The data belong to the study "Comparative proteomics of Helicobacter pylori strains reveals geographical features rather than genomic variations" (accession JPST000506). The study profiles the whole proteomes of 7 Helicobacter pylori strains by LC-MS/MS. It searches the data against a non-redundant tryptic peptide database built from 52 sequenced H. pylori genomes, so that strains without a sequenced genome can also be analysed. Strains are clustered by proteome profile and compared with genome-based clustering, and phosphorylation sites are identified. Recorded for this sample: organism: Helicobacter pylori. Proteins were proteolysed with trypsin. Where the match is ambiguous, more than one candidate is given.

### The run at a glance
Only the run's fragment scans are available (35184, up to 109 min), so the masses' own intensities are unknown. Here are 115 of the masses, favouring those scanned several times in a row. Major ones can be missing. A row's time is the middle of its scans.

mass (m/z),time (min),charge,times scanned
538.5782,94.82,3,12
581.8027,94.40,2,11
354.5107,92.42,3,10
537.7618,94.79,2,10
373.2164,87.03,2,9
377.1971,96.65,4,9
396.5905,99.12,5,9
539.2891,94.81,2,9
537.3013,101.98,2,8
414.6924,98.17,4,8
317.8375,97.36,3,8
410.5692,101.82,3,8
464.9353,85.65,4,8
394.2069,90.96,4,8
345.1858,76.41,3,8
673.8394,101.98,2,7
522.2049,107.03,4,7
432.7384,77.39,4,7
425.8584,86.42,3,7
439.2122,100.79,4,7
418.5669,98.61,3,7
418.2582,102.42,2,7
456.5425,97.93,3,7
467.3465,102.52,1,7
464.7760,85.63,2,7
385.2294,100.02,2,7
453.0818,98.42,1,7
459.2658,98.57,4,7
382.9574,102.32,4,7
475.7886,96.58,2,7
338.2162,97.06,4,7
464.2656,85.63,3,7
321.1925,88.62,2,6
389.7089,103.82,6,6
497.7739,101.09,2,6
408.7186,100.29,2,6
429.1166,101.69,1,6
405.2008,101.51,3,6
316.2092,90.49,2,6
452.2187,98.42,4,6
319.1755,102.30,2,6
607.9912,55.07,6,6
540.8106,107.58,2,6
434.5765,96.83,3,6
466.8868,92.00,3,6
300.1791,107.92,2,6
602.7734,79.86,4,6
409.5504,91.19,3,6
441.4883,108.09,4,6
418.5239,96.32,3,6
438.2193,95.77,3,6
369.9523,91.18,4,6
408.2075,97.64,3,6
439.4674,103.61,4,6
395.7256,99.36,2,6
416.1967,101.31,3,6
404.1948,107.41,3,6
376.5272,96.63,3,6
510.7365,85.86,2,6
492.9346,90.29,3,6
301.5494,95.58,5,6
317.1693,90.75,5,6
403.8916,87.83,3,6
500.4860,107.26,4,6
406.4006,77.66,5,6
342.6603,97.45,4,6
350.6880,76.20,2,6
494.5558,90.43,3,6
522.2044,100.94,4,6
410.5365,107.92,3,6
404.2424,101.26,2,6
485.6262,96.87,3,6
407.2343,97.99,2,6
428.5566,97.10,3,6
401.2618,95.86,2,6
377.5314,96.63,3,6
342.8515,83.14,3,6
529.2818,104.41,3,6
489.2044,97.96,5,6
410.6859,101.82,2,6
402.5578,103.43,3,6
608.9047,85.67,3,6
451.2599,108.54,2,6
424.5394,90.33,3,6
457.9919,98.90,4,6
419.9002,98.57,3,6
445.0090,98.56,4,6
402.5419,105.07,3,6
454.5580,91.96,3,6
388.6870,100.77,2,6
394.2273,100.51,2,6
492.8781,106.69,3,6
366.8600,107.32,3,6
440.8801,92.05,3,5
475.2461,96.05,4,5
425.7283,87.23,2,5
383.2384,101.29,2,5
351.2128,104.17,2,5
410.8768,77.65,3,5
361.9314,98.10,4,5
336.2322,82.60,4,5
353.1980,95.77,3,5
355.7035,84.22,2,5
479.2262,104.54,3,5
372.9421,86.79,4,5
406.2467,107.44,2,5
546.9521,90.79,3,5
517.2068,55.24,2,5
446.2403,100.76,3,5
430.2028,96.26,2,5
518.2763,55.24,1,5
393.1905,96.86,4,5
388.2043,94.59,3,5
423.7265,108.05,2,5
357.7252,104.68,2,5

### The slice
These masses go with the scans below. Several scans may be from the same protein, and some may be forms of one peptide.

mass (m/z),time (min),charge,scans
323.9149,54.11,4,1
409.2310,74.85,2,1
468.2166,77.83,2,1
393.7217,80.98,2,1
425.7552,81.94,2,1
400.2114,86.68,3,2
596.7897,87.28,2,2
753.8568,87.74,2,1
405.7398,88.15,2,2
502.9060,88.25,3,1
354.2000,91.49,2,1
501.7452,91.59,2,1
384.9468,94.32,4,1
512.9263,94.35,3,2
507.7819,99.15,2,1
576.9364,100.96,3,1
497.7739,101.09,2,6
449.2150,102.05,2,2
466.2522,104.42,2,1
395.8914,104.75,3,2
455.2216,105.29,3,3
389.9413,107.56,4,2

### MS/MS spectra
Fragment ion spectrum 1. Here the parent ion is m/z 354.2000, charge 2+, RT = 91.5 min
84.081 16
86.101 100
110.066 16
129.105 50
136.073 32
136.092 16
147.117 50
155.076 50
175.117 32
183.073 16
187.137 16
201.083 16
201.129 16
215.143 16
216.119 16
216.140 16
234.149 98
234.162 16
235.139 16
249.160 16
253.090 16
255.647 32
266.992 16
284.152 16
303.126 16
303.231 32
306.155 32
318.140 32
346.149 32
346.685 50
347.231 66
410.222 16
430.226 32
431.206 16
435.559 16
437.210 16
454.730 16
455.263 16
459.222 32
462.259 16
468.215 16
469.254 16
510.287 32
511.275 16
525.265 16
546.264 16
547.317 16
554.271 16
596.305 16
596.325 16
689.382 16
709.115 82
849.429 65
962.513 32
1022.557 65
Possible peptides: none found

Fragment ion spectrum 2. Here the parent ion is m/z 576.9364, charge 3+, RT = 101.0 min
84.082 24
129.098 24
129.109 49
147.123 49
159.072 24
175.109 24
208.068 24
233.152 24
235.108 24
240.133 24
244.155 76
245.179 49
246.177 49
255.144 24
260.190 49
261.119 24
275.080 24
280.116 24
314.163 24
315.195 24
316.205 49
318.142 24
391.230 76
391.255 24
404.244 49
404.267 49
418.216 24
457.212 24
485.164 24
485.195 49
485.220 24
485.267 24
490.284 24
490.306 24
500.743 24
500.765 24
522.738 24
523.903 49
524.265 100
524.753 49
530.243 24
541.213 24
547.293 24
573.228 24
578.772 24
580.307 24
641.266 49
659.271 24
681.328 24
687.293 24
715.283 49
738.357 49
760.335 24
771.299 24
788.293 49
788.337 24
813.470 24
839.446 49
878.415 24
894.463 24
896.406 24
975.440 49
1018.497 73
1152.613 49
Possible peptides: {"VAQGGC[Carbamidomethyl]PYGTGTGGPGHR": "good, 90%"}
Source protein: Peptidyl-prolyl cis-trans isomerase (F7218_03255, A0A221J901)
Labelled peaks: [(580.31, "y6"), (681.33, "y7"), (738.36, "y8"), (896.41, "y10"), (530.24, "y11 2+"), (578.77, "y12 2+"), (687.29, "y14 2+"), (573.23, "b6"), (878.42, "y10-H2O"), (771.30, "y16-NH3 2+"), (129.11, "imm(R)")]

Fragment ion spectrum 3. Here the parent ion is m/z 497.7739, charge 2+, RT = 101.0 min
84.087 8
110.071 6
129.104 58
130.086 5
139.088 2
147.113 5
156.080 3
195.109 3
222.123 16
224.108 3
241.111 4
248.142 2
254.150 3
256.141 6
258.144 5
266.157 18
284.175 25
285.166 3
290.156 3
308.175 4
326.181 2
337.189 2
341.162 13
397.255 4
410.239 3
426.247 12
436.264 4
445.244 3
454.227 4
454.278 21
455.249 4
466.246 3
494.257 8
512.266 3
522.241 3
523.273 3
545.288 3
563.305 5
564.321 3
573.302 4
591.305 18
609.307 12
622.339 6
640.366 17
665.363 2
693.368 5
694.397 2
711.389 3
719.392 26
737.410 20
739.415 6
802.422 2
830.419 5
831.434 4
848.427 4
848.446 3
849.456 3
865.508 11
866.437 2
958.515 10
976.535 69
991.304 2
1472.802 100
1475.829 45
Possible peptides: {"EKPWGIHK": "firm, 99%"}
Source protein: Outer membrane beta-barrel protein HofC (hofC, A0A0T6M6C4)
Labelled peaks: [(147.11, "y1"), (284.18, "y2"), (397.26, "y3"), (454.28, "y4"), (640.37, "y5"), (737.41, "y6"), (865.51, "y7"), (258.14, "b2"), (711.39, "b6"), (848.45, "b7"), (129.10, "y1-H2O"), (130.09, "y1-NH3"), (266.16, "y2-H2O"), (436.26, "y4-H2O"), (337.19, "b3-H2O"), (523.27, "b4-H2O"), (693.37, "b6-H2O"), (830.42, "b7-H2O"), (831.43, "b7-NH3"), (308.18, "int GIH"), (341.16, "int PWG"), (494.26, "int WGIH"), (591.31, "int PWGIH"), (110.07, "imm(H)")]

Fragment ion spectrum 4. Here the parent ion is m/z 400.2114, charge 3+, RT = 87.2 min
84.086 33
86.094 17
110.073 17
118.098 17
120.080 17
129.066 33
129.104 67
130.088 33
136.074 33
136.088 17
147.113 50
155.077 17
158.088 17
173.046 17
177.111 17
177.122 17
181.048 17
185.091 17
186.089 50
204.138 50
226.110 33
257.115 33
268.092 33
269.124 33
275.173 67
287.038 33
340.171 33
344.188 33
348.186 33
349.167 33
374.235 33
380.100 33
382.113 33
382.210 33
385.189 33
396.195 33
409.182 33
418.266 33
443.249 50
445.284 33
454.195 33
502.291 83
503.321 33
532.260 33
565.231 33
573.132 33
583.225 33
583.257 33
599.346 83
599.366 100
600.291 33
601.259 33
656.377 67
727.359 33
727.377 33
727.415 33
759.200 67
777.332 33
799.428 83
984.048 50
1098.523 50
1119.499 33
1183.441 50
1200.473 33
Possible peptides: {"GAANASAGPGAVAGK": "firm, 99%"}
Source protein: Heme transporter BhuA (bhuA_1, A0AAD1DAA1)
Labelled peaks: [(147.11, "y1"), (204.14, "y2"), (275.17, "y3"), (374.24, "y4"), (445.28, "y5"), (502.29, "y6"), (599.35, "y7"), (656.38, "y8"), (727.42, "y9"), (443.25, "y11 2+"), (129.07, "b2"), (385.19, "b5"), (600.29, "b8"), (129.10, "y1-H2O"), (130.09, "y1-NH3"), (454.20, "b6-H2O"), (583.26, "b8-NH3")]

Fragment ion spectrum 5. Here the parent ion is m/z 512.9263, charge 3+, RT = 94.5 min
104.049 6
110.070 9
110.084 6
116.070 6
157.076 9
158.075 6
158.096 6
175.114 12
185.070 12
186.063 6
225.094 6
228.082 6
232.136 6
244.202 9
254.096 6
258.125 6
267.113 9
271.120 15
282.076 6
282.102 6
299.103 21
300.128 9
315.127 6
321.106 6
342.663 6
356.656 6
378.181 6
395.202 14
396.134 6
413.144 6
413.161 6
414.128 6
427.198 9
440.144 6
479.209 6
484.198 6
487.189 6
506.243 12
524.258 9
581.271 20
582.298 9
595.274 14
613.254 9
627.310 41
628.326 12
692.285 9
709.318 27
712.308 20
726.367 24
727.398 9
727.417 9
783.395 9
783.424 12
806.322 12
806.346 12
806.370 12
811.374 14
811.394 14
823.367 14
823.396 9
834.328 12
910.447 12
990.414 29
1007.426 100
Possible peptides: {"RHEGTMVVISHDR": "firm, 99%"}
Source protein: Probable ATP-binding protein YbiT (HK440_03320, A0AAE7AQJ0)
Labelled peaks: [(175.11, "y1"), (427.20, "y3"), (627.31, "y5"), (726.37, "y6"), (581.27, "b5"), (712.31, "b6"), (356.66, "b6 2+"), (811.37, "b7"), (910.45, "b8"), (395.20, "a3"), (104.05, "imm(M)"), (110.07, "imm(H)")]

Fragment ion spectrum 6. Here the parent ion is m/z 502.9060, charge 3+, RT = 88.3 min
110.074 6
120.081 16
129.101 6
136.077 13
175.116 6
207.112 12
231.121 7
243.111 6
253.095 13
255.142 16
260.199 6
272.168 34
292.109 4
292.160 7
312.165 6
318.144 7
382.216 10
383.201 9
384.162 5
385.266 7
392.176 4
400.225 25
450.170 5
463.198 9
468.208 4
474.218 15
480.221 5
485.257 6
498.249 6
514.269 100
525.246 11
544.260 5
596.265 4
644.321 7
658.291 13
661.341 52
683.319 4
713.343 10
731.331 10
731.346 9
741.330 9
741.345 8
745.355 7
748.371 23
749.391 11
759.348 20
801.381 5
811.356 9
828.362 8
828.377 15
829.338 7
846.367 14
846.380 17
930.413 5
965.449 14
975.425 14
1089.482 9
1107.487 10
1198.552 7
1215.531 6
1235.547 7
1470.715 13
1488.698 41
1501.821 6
Possible peptides: {"YKHDGGTSFNQPR": "firm, 99%"}
Source protein: Heme transporter BhuA (bhuA_1, A0AAD1DAA1)
Labelled peaks: [(175.12, "y1"), (272.17, "y2"), (400.23, "y3"), (514.27, "y4"), (661.34, "y5"), (748.37, "y6"), (1215.53, "y11"), (292.16, "b2"), (544.26, "b4"), (658.29, "b6"), (759.35, "b7"), (846.38, "b8"), (1107.49, "b10"), (1235.55, "b11"), (255.14, "y2-NH3"), (382.22, "y3-H2O"), (383.20, "y3-NH3"), (644.32, "y5-NH3"), (731.35, "y6-NH3"), (1198.55, "y11-NH3"), (741.33, "b7-H2O"), (828.36, "b8-H2O"), (829.34, "b8-NH3"), (975.43, "b9-H2O"), (1089.48, "b10-H2O"), (243.11, "int NQ"), (253.10, "int HD"), (110.07, "imm(H)"), (120.08, "imm(F)"), (136.08, "imm(Y)")]

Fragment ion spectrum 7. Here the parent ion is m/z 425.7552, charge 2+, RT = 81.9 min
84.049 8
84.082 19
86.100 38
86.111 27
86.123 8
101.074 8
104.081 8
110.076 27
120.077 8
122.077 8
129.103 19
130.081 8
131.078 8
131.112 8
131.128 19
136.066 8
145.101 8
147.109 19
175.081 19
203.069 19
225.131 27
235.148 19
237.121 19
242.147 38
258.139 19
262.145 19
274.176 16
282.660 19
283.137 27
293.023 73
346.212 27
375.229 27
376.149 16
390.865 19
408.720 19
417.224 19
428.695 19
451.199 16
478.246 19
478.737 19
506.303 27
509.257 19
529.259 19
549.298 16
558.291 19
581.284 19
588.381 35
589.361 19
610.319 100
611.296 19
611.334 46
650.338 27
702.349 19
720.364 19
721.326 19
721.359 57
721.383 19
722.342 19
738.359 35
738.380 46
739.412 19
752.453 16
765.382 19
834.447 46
Possible peptides: no peptide assigned

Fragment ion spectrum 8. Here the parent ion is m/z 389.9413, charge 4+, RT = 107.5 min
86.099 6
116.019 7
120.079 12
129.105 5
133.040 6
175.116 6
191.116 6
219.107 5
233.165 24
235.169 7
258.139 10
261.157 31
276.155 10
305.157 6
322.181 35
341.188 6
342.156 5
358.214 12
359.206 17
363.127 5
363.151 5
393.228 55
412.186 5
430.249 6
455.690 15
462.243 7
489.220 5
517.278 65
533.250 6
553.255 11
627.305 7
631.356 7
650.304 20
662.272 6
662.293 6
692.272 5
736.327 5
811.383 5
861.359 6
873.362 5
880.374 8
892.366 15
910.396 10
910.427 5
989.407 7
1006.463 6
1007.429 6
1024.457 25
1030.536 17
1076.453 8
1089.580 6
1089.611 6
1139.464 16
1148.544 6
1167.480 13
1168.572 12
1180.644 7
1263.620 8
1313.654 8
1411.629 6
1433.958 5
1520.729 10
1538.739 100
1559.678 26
Possible peptides: {"[Carbamidomethyl]-ENHLEIHVHDEK": "speculative, 20%", "ENH[Carbamidomethyl]LEIHVHDEK": "speculative, 10%"}
Too few site-determining ions to place the modification firmly.
Source protein: Cytosol aminopeptidase (pepA, O25294), if the peptide is right
Labelled peaks for the leading candidate: [(276.16, "y2"), (627.31, "y5"), (1006.46, "y8"), (129.11, "y1-H2O"), (258.14, "y2-H2O"), (305.16, "y5-H2O 2+"), (533.25, "b4-H2O"), (662.29, "b5-H2O"), (1148.54, "b9-H2O"), (1263.62, "b10-H2O"), (86.10, "imm(L/I)")]

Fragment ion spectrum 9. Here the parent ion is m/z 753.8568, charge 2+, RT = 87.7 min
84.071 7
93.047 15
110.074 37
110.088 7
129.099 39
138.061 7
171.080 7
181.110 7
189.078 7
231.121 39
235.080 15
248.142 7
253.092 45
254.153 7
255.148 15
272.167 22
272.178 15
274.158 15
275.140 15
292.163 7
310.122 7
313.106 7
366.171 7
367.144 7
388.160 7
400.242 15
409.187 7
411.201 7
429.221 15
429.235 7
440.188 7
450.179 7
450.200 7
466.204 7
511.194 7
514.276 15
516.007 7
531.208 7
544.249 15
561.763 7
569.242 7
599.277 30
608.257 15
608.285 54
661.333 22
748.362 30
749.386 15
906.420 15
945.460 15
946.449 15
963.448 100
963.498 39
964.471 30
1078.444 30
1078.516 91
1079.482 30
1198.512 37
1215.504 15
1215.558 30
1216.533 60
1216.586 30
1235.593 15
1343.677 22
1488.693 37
The same neutral mass as scan 6, at another charge. The peaks in common include scan 6's b2, b4, y2, y4, y5, y6 and y11.
Possible peptides: {"YKHDGGTSFNQPR": "firm, 99%"}
Source protein: Heme transporter BhuA (bhuA_1, A0AAD1DAA1)
Labelled peaks: [(272.17, "y2"), (400.24, "y3"), (514.28, "y4"), (661.33, "y5"), (748.36, "y6"), (906.42, "y8"), (963.45, "y9"), (1078.52, "y10"), (1215.56, "y11"), (608.29, "y11 2+"), (1343.68, "y12"), (292.16, "b2"), (429.22, "b3"), (544.25, "b4"), (1235.59, "b11"), (255.15, "y2-NH3"), (366.17, "y6-NH3 2+"), (945.46, "y9-H2O"), (946.45, "y9-NH3"), (1198.51, "y11-NH3"), (599.28, "y11-H2O 2+"), (274.16, "b2-H2O"), (275.14, "b2-NH3"), (411.20, "b3-H2O"), (253.09, "int HD"), (450.20, "int TSFN"), (110.07, "imm(H)")]

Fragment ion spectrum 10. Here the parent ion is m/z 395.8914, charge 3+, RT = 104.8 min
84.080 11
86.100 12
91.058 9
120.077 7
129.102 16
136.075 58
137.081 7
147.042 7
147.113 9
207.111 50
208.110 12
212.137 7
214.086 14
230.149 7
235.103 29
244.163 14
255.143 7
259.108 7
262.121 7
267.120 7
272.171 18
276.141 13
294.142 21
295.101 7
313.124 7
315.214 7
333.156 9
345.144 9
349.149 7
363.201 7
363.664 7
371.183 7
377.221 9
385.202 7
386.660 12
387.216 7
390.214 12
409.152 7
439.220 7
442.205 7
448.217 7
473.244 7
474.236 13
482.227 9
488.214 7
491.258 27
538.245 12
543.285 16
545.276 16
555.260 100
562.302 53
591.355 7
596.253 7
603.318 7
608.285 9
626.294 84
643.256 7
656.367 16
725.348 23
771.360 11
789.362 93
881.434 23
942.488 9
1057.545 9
Possible peptides: {"KDTHLYIAPK": "good, 90%"}
Source protein: RQC P-site tRNA stabilizing factor (rqcP, A0A024C2E2)
Labelled peaks: [(147.11, "y1"), (244.16, "y2"), (315.21, "y3"), (591.36, "y5"), (1057.55, "y9"), (482.23, "b4"), (942.49, "b8"), (129.10, "y1-H2O"), (371.18, "b6-NH3 2+"), (390.21, "prec-NH3 3+"), (84.08, "imm(K-NH3)"), (136.08, "imm(Y)"), (137.08, "imm(Y) iso1")]

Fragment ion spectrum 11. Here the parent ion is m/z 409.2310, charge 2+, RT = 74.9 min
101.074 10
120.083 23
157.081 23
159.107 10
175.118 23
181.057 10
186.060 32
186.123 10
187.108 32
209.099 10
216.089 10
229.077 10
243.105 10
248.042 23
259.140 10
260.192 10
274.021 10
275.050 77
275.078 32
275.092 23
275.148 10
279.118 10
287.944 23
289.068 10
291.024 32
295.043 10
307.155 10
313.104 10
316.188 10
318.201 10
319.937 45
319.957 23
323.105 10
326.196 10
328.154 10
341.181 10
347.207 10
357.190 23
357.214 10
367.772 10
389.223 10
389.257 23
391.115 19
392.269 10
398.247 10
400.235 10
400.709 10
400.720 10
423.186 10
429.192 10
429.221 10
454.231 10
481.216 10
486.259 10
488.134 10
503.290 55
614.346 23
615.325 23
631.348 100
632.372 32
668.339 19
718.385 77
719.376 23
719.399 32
Possible peptides: {"VSQNLTR": "firm, 99%"}
Source protein: Fibronectin type-III domain-containing protein (B0X56_01120, A0ABD6QYU7)
Labelled peaks: [(175.12, "y1"), (389.26, "y3"), (503.29, "y4"), (631.35, "y5"), (316.19, "y5 2+"), (718.39, "y6"), (187.11, "b2"), (429.22, "b4"), (259.14, "y2-NH3"), (486.26, "y4-NH3"), (614.35, "y5-NH3"), (159.11, "a2"), (400.24, "prec-H2O 2+"), (400.72, "prec-NH3 2+"), (101.07, "imm(Q)"), (719.38, "y6 iso1"), (719.40, "y6 iso1")]

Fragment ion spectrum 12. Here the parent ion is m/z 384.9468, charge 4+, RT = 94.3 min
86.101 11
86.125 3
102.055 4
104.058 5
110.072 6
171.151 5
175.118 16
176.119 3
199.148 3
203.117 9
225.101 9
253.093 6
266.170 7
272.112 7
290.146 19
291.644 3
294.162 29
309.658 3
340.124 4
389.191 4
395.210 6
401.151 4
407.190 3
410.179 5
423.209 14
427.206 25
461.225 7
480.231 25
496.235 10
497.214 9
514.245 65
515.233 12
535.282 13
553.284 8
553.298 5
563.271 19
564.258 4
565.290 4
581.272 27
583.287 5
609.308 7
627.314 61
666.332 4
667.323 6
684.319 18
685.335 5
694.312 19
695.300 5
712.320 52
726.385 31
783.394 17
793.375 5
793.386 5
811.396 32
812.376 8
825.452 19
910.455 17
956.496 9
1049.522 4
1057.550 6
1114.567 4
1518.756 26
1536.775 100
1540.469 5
Same neutral mass as scan 5, in a different charge state and at about the same time. Shared peaks include that scan's b5, b6, b8, y1, y3 and y5.
Possible peptides: {"RHEGTMVVISHDR": "firm, 99%"}
Source protein: Probable ATP-binding protein YbiT (HK440_03320, A0AAE7AQJ0)
Labelled peaks: [(175.12, "y1"), (290.15, "y2"), (427.21, "y3"), (514.25, "y4"), (627.31, "y5"), (726.39, "y6"), (825.45, "y7"), (956.50, "y8"), (1057.55, "y9"), (1114.57, "y10"), (294.16, "b2"), (423.21, "b3"), (480.23, "b4"), (581.27, "b5"), (712.32, "b6"), (811.40, "b7"), (910.46, "b8"), (410.18, "y3-NH3"), (496.24, "y4-H2O"), (497.21, "y4-NH3"), (609.31, "y5-H2O"), (563.27, "b5-H2O"), (564.26, "b5-NH3"), (694.31, "b6-H2O"), (695.30, "b6-NH3"), (793.38, "b7-H2O"), (266.17, "a2"), (395.21, "a3"), (553.28, "a5"), (684.32, "a6"), (783.39, "a7"), (1536.78, "prec"), (225.10, "int SH"), (253.09, "int HD"), (340.12, "int SHD"), (389.19, "int GTMV"), (102.06, "imm(E)"), (110.07, "imm(H)"), (176.12, "y1 iso1")]

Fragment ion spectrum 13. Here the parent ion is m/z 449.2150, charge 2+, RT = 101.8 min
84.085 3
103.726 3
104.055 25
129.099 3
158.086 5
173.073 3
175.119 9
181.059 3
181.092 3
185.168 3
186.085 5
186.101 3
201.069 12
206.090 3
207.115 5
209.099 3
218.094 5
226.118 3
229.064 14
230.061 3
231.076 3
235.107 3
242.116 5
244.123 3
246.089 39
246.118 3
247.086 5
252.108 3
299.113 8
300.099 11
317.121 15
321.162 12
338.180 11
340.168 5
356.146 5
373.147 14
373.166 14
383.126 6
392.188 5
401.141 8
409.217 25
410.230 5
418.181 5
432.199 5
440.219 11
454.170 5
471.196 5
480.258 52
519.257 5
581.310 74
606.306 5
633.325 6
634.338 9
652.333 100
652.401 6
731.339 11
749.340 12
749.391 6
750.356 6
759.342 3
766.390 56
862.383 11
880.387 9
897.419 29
Possible peptides: {"MNATAAYR": "firm, 99%"}
Source protein: Heme transporter BhuA (bhuA_1, A0AAD1DAA1)
Labelled peaks: [(175.12, "y1"), (338.18, "y2"), (409.22, "y3"), (480.26, "y4"), (581.31, "y5"), (652.33, "y6"), (766.39, "y7"), (246.09, "b2"), (317.12, "b3"), (418.18, "b4"), (158.09, "y1-NH3"), (321.16, "y2-NH3"), (392.19, "y3-NH3"), (634.34, "y6-H2O"), (749.34, "y7-NH3"), (229.06, "b2-NH3"), (299.11, "b3-H2O"), (300.10, "b3-NH3"), (401.14, "b4-NH3"), (471.20, "b5-H2O"), (218.09, "a2"), (440.22, "prec-H2O 2+"), (897.42, "prec"), (186.09, "int NA"), (207.12, "int AY-CO"), (235.11, "int AY"), (104.06, "imm(M)"), (750.36, "y7-NH3 iso1")]

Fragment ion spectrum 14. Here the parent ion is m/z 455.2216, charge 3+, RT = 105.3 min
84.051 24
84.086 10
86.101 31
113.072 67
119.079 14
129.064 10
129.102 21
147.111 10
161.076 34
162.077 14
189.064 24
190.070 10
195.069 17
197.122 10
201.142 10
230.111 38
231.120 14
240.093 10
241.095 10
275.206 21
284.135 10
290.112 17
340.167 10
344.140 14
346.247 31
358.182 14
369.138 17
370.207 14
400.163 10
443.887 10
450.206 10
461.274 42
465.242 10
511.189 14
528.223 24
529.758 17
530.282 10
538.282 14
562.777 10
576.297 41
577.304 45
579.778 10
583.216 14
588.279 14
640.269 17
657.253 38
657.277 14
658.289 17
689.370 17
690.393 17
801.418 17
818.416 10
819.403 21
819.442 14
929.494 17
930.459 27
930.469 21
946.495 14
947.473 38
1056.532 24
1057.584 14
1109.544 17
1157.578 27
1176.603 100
Possible peptides: {"GMTQQELDDAKK": "firm, 99%"}
Source protein: Non-peptidase homolog YmxG (ymxG, O25371)
Labelled peaks: [(147.11, "y1"), (275.21, "y2"), (346.25, "y3"), (461.27, "y4"), (576.30, "y5"), (689.37, "y6"), (818.42, "y7"), (946.50, "y8"), (588.28, "y10 2+"), (189.06, "b2"), (290.11, "b3"), (129.10, "y1-H2O"), (801.42, "y7-NH3"), (465.24, "y8-NH3 2+"), (1056.53, "y9-H2O"), (1157.58, "y10-H2O"), (579.78, "y10-NH3 2+"), (400.16, "b4-H2O"), (528.22, "b5-H2O"), (657.28, "b6-H2O"), (161.08, "a2"), (344.14, "int LDD")]

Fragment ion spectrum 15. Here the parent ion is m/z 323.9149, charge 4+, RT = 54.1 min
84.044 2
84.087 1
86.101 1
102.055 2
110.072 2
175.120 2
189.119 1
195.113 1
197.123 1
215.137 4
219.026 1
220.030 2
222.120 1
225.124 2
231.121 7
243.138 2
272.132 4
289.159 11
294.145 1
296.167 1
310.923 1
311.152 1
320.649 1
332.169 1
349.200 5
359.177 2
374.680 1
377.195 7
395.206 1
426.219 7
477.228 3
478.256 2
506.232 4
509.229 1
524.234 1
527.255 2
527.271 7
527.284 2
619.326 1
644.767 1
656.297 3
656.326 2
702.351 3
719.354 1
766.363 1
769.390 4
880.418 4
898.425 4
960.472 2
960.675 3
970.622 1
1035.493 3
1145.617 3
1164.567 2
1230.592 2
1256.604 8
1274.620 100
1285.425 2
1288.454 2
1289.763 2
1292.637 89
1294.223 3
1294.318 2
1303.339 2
Possible peptides: {"EKHELETHNR": "firm, 99%"}
Source protein: Large ribosomal subunit protein uL6 (rplF, P56034)
Labelled peaks: [(175.12, "y1"), (289.16, "y2"), (426.22, "y3"), (527.27, "y4"), (656.30, "y5"), (769.39, "y6"), (898.43, "y7"), (1035.49, "y8"), (395.21, "b3"), (524.23, "b4"), (766.36, "b6"), (272.13, "y2-NH3"), (880.42, "y7-H2O"), (509.23, "y8-H2O 2+"), (1145.62, "y9-H2O"), (377.20, "b3-H2O"), (506.23, "b4-H2O"), (619.33, "b5-H2O"), (374.68, "b6-H2O 2+"), (102.06, "a1"), (1292.64, "prec"), (84.04, "imm(E-H2O)"), (110.07, "imm(H)")]

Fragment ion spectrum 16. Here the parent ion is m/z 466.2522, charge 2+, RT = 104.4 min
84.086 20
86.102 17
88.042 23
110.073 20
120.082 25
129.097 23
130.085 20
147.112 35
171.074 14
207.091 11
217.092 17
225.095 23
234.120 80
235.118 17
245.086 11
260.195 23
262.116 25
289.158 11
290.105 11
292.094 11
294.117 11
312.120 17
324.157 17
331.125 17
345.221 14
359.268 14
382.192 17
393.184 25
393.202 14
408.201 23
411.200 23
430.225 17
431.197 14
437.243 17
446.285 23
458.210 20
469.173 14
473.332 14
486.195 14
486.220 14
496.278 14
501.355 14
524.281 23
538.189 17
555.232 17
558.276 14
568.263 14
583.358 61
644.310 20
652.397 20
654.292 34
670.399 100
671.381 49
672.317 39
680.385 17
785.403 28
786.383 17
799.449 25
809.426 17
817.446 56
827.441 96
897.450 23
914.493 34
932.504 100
Possible peptides: {"NFSHSVIK": "firm, 99%"}
Source protein: a variant or close relative of 4-(cytidine 5'-diphospho)-2-C-methyl-D-erythritol kinase (F7218_03245, A0A7K1NZP8)
Labelled peaks: [(147.11, "y1"), (260.20, "y2"), (359.27, "y3"), (446.29, "y4"), (583.36, "y5"), (670.40, "y6"), (817.45, "y7"), (262.12, "b2"), (486.22, "b4"), (672.32, "b6"), (785.40, "b7"), (393.20, "b7 2+"), (130.09, "y1-NH3"), (652.40, "y6-H2O"), (799.45, "y7-H2O"), (245.09, "b2-NH3"), (469.17, "b4-NH3"), (555.23, "b5-H2O"), (654.29, "b6-H2O"), (234.12, "a2"), (458.21, "a4"), (644.31, "a6"), (207.09, "int SH-H2O"), (225.10, "int SH"), (411.20, "int SHSV"), (110.07, "imm(H)"), (120.08, "imm(F)")]

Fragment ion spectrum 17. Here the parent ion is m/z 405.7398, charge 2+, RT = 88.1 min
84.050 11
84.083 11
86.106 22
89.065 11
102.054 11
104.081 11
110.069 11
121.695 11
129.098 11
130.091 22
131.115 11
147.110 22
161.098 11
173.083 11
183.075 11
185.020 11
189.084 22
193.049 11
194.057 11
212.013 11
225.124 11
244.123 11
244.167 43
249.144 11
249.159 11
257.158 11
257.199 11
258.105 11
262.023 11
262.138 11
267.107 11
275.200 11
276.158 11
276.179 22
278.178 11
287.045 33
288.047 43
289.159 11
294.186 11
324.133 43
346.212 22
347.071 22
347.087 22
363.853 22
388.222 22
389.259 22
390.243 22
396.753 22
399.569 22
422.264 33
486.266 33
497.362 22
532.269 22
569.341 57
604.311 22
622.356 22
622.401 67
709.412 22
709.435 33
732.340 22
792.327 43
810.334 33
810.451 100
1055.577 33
Possible peptides: {"TSSIFKK": "firm, 99%"}
Source protein: Type I restriction enzyme endonuclease subunit (HK440_03370, A0AAE7ANQ1)
Labelled peaks: [(147.11, "y1"), (275.20, "y2"), (422.26, "y3"), (622.40, "y5"), (709.44, "y6"), (189.08, "b2"), (129.10, "y1-H2O"), (130.09, "y1-NH3"), (346.21, "y6-H2O 2+"), (258.11, "b3-H2O"), (161.10, "a2"), (810.45, "prec")]

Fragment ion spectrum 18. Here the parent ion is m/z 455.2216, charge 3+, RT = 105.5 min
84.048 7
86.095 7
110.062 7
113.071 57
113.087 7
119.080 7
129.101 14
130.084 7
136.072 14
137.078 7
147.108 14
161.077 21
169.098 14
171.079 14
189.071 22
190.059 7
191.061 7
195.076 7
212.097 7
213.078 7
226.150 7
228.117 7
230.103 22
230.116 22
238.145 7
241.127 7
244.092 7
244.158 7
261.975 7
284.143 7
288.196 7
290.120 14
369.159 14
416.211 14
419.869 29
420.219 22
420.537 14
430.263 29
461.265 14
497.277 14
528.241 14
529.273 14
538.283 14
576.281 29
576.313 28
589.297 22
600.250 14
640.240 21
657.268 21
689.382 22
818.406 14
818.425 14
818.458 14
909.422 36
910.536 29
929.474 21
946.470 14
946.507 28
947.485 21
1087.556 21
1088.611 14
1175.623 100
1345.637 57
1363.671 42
The same precursor as scan 14 and at about the same time. Shared peaks include scan 14's b2, b3, y1, y4, y6 and y7.
Possible peptides: {"GMTQQELDDAKK": "firm, 99%"}
Source protein: Non-peptidase homolog YmxG (ymxG, O25371)
Labelled peaks: [(147.11, "y1"), (461.27, "y4"), (576.31, "y5"), (689.38, "y6"), (818.43, "y7"), (946.47, "y8"), (1175.62, "y10"), (189.07, "b2"), (290.12, "b3"), (129.10, "y1-H2O"), (130.08, "y1-NH3"), (929.47, "y8-NH3"), (529.27, "y9-NH3 2+"), (528.24, "b5-H2O"), (657.27, "b6-H2O"), (600.25, "b11-H2O 2+"), (161.08, "a2"), (86.10, "imm(L/I)")]

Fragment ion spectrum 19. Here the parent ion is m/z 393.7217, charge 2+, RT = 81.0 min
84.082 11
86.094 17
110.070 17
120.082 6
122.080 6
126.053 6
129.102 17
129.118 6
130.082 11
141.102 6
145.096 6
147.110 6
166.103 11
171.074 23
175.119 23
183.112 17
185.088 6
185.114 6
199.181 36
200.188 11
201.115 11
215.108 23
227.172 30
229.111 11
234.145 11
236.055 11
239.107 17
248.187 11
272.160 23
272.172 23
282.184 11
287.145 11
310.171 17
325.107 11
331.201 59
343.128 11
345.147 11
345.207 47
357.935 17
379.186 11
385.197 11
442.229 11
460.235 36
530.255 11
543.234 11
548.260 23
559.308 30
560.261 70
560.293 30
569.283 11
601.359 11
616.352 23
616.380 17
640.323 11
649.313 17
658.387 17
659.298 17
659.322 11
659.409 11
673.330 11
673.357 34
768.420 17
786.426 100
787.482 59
Possible peptides: {"LINDPSK": "firm, 99%"}
Source protein: a variant or close relative of Transcription termination/antitermination protein NusA (nusA, P55977)
Labelled peaks: [(147.11, "y1"), (234.15, "y2"), (331.20, "y3"), (560.26, "y5"), (673.36, "y6"), (227.17, "b2"), (640.32, "b6"), (129.10, "y1-H2O"), (130.08, "y1-NH3"), (215.11, "y4-NH3 2+"), (543.23, "y5-NH3"), (199.18, "a2"), (385.20, "prec-NH3 2+"), (786.43, "prec"), (84.08, "imm(K-NH3)"), (86.09, "imm(L/I)"), (200.19, "a2 iso1")]

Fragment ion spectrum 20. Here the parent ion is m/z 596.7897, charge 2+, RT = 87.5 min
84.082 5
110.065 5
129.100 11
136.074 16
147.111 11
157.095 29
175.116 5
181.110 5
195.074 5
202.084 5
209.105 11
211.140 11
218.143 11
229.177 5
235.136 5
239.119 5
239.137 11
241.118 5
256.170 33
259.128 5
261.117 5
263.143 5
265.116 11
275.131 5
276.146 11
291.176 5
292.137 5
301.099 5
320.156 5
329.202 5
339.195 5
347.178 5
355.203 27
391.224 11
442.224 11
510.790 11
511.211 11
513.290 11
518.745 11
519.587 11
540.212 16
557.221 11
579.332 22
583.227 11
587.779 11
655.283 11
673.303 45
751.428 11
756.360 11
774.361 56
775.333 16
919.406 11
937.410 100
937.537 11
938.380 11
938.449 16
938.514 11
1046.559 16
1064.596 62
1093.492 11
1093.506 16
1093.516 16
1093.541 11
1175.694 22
Possible peptides: {"VGVYTC[Carbamidomethyl]GTHAK": "firm, 99%"}
Source protein: a variant or close relative of Cytosol aminopeptidase (pepA, O25294)
Labelled peaks: [(147.11, "y1"), (218.14, "y2"), (355.20, "y3"), (513.29, "y5"), (673.30, "y6"), (774.36, "y7"), (937.41, "y8"), (518.75, "y9 2+"), (1093.51, "y10"), (157.10, "b2"), (256.17, "b3"), (655.28, "y6-H2O"), (756.36, "y7-H2O"), (919.41, "y8-H2O"), (129.10, "a2"), (587.78, "prec-H2O 2+"), (181.11, "int HA-CO"), (209.11, "int HA"), (265.12, "int YT"), (320.16, "int GVY"), (84.08, "imm(K-NH3)"), (136.07, "imm(Y)")]

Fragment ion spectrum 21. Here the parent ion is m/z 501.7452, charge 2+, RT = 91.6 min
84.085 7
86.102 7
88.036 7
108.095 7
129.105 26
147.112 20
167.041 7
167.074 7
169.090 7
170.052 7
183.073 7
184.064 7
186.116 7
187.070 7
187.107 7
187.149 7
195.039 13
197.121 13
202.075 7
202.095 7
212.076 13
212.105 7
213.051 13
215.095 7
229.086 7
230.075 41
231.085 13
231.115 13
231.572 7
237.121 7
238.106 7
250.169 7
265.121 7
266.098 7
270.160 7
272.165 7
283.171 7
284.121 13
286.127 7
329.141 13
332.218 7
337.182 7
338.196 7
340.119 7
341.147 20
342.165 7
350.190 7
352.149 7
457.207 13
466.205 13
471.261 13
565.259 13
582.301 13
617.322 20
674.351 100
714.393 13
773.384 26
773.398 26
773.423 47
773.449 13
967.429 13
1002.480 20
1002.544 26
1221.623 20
Possible peptides: {"DNVGENNLK": "firm, 99%"}
Source protein: NADH-quinone oxidoreductase subunit G (F7218_03820, A0A7K1P0K7)
Labelled peaks: [(147.11, "y1"), (617.32, "y5"), (674.35, "y6"), (773.42, "y7"), (230.08, "b2"), (329.14, "b3"), (129.11, "y1-H2O"), (471.26, "y4-NH3"), (213.05, "b2-NH3"), (88.04, "a1"), (1002.48, "prec")]

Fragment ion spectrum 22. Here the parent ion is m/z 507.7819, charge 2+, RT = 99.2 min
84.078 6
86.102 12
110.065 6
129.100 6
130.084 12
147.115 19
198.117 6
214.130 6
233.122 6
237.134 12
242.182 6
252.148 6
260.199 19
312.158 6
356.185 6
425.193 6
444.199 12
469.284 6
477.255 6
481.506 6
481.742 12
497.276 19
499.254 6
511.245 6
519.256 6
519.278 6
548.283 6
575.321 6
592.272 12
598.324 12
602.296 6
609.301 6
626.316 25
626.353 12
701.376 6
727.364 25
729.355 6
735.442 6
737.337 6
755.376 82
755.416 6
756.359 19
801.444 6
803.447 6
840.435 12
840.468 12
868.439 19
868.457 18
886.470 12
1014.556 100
Possible peptides: {"[Carbamidomethyl]-RPSVEEIK": "fair, 80%"}
Source protein: NADH-quinone oxidoreductase subunit G (F7218_03820, A0A7K1P0K7), if the peptide is right
Labelled peaks: [(147.12, "y1"), (260.20, "y2"), (801.44, "y7"), (214.13, "b1"), (497.28, "b4"), (626.32, "b5"), (755.38, "b6"), (868.46, "b7"), (129.10, "y1-H2O"), (130.08, "y1-NH3"), (609.30, "b5-NH3"), (737.34, "b6-H2O"), (840.47, "a7"), (499.25, "prec-NH3 2+"), (1014.56, "prec")]

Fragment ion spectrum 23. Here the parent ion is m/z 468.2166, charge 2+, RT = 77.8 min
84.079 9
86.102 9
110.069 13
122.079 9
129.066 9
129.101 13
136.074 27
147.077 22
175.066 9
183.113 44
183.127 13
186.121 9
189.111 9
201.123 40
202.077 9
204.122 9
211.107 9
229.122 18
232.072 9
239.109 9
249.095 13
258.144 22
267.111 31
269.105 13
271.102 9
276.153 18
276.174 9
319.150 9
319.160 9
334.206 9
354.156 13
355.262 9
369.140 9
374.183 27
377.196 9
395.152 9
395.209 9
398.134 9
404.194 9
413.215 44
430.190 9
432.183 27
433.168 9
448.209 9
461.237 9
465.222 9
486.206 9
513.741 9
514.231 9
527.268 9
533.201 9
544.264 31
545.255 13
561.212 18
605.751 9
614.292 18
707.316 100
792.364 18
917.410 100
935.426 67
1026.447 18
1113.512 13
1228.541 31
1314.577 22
Possible peptides: {"EVYMHEK": "firm, 99%"}
Source protein: Transcriptional regulatory protein ArsR (arsR, O24973)
Labelled peaks: [(276.15, "y2"), (413.22, "y3"), (544.26, "y4"), (707.32, "y5"), (354.16, "y5 2+"), (229.12, "b2"), (395.15, "b6 2+"), (129.10, "y1-H2O"), (258.14, "y2-H2O"), (395.21, "y3-H2O"), (211.11, "b2-H2O"), (374.18, "b3-H2O"), (201.12, "a2"), (935.43, "prec"), (561.21, "int YMHE"), (84.08, "imm(K-NH3)"), (110.07, "imm(H)"), (136.07, "imm(Y)")]

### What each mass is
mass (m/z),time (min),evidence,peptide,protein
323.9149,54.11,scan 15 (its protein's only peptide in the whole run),EKHELETHNR,rplF (rests on one peptide)
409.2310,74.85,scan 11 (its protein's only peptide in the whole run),VSQNLTR,Fibronectin type-III domain-containing protein (A0ABD6QYU7) (rests on one peptide)
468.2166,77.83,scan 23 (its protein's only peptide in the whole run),EVYMHEK,arsR (rests on one peptide)
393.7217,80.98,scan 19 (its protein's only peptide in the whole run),LINDPSK,a variant or close relative of nusA (rests on one peptide)
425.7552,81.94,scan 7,unknown,-
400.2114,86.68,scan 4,GAANASAGPGAVAGK,Heme transporter BhuA (A0AAD1DAA1)
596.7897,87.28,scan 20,VGVYTC[Carbamidomethyl]GTHAK,a variant or close relative of pepA
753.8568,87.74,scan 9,YKHDGGTSFNQPR,Heme transporter BhuA (A0AAD1DAA1)
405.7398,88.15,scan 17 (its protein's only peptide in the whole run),TSSIFKK,Type I restriction enzyme endonuclease subunit (A0AAE7ANQ1) (rests on one peptide)
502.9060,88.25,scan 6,YKHDGGTSFNQPR,Heme transporter BhuA (A0AAD1DAA1)
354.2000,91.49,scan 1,unknown,-
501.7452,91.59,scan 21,DNVGENNLK,NADH-quinone oxidoreductase subunit G (A0A7K1P0K7)
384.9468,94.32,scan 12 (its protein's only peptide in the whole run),RHEGTMVVISHDR,Probable ATP-binding protein YbiT (A0AAE7AQJ0) (rests on one peptide)
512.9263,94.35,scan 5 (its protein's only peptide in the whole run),RHEGTMVVISHDR,Probable ATP-binding protein YbiT (A0AAE7AQJ0) (rests on one peptide)
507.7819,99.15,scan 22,[Carbamidomethyl]-RPSVEEIK (uncertain),"NADH-quinone oxidoreductase subunit G (A0A7K1P0K7), if the peptide is right"
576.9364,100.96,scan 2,VAQGGC[Carbamidomethyl]PYGTGTGGPGHR,Peptidyl-prolyl cis-trans isomerase (A0A221J901)
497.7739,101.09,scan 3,EKPWGIHK,hofC
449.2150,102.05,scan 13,MNATAAYR,Heme transporter BhuA (A0AAD1DAA1)
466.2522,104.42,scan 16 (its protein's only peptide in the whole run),NFSHSVIK,a variant or close relative of 4-(cytidine 5'-diphospho)-2-C-methyl-D-erythritol kinase (A0A7K1NZP8) (rests on one peptide)
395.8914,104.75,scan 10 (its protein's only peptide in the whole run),KDTHLYIAPK,rqcP (rests on one peptide)
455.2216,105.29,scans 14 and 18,GMTQQELDDAKK,ymxG
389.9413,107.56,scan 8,[Carbamidomethyl]-ENHLEIHVHDEK (only a guess),"pepA, if the peptide is right"

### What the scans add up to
- Scans 4, 6, 9 and 13: 3 peptides of Heme transporter BhuA (bhuA_1, A0AAD1DAA1). These scans cover residues 127-141, 175-182 and 308-320 of its 863 residues.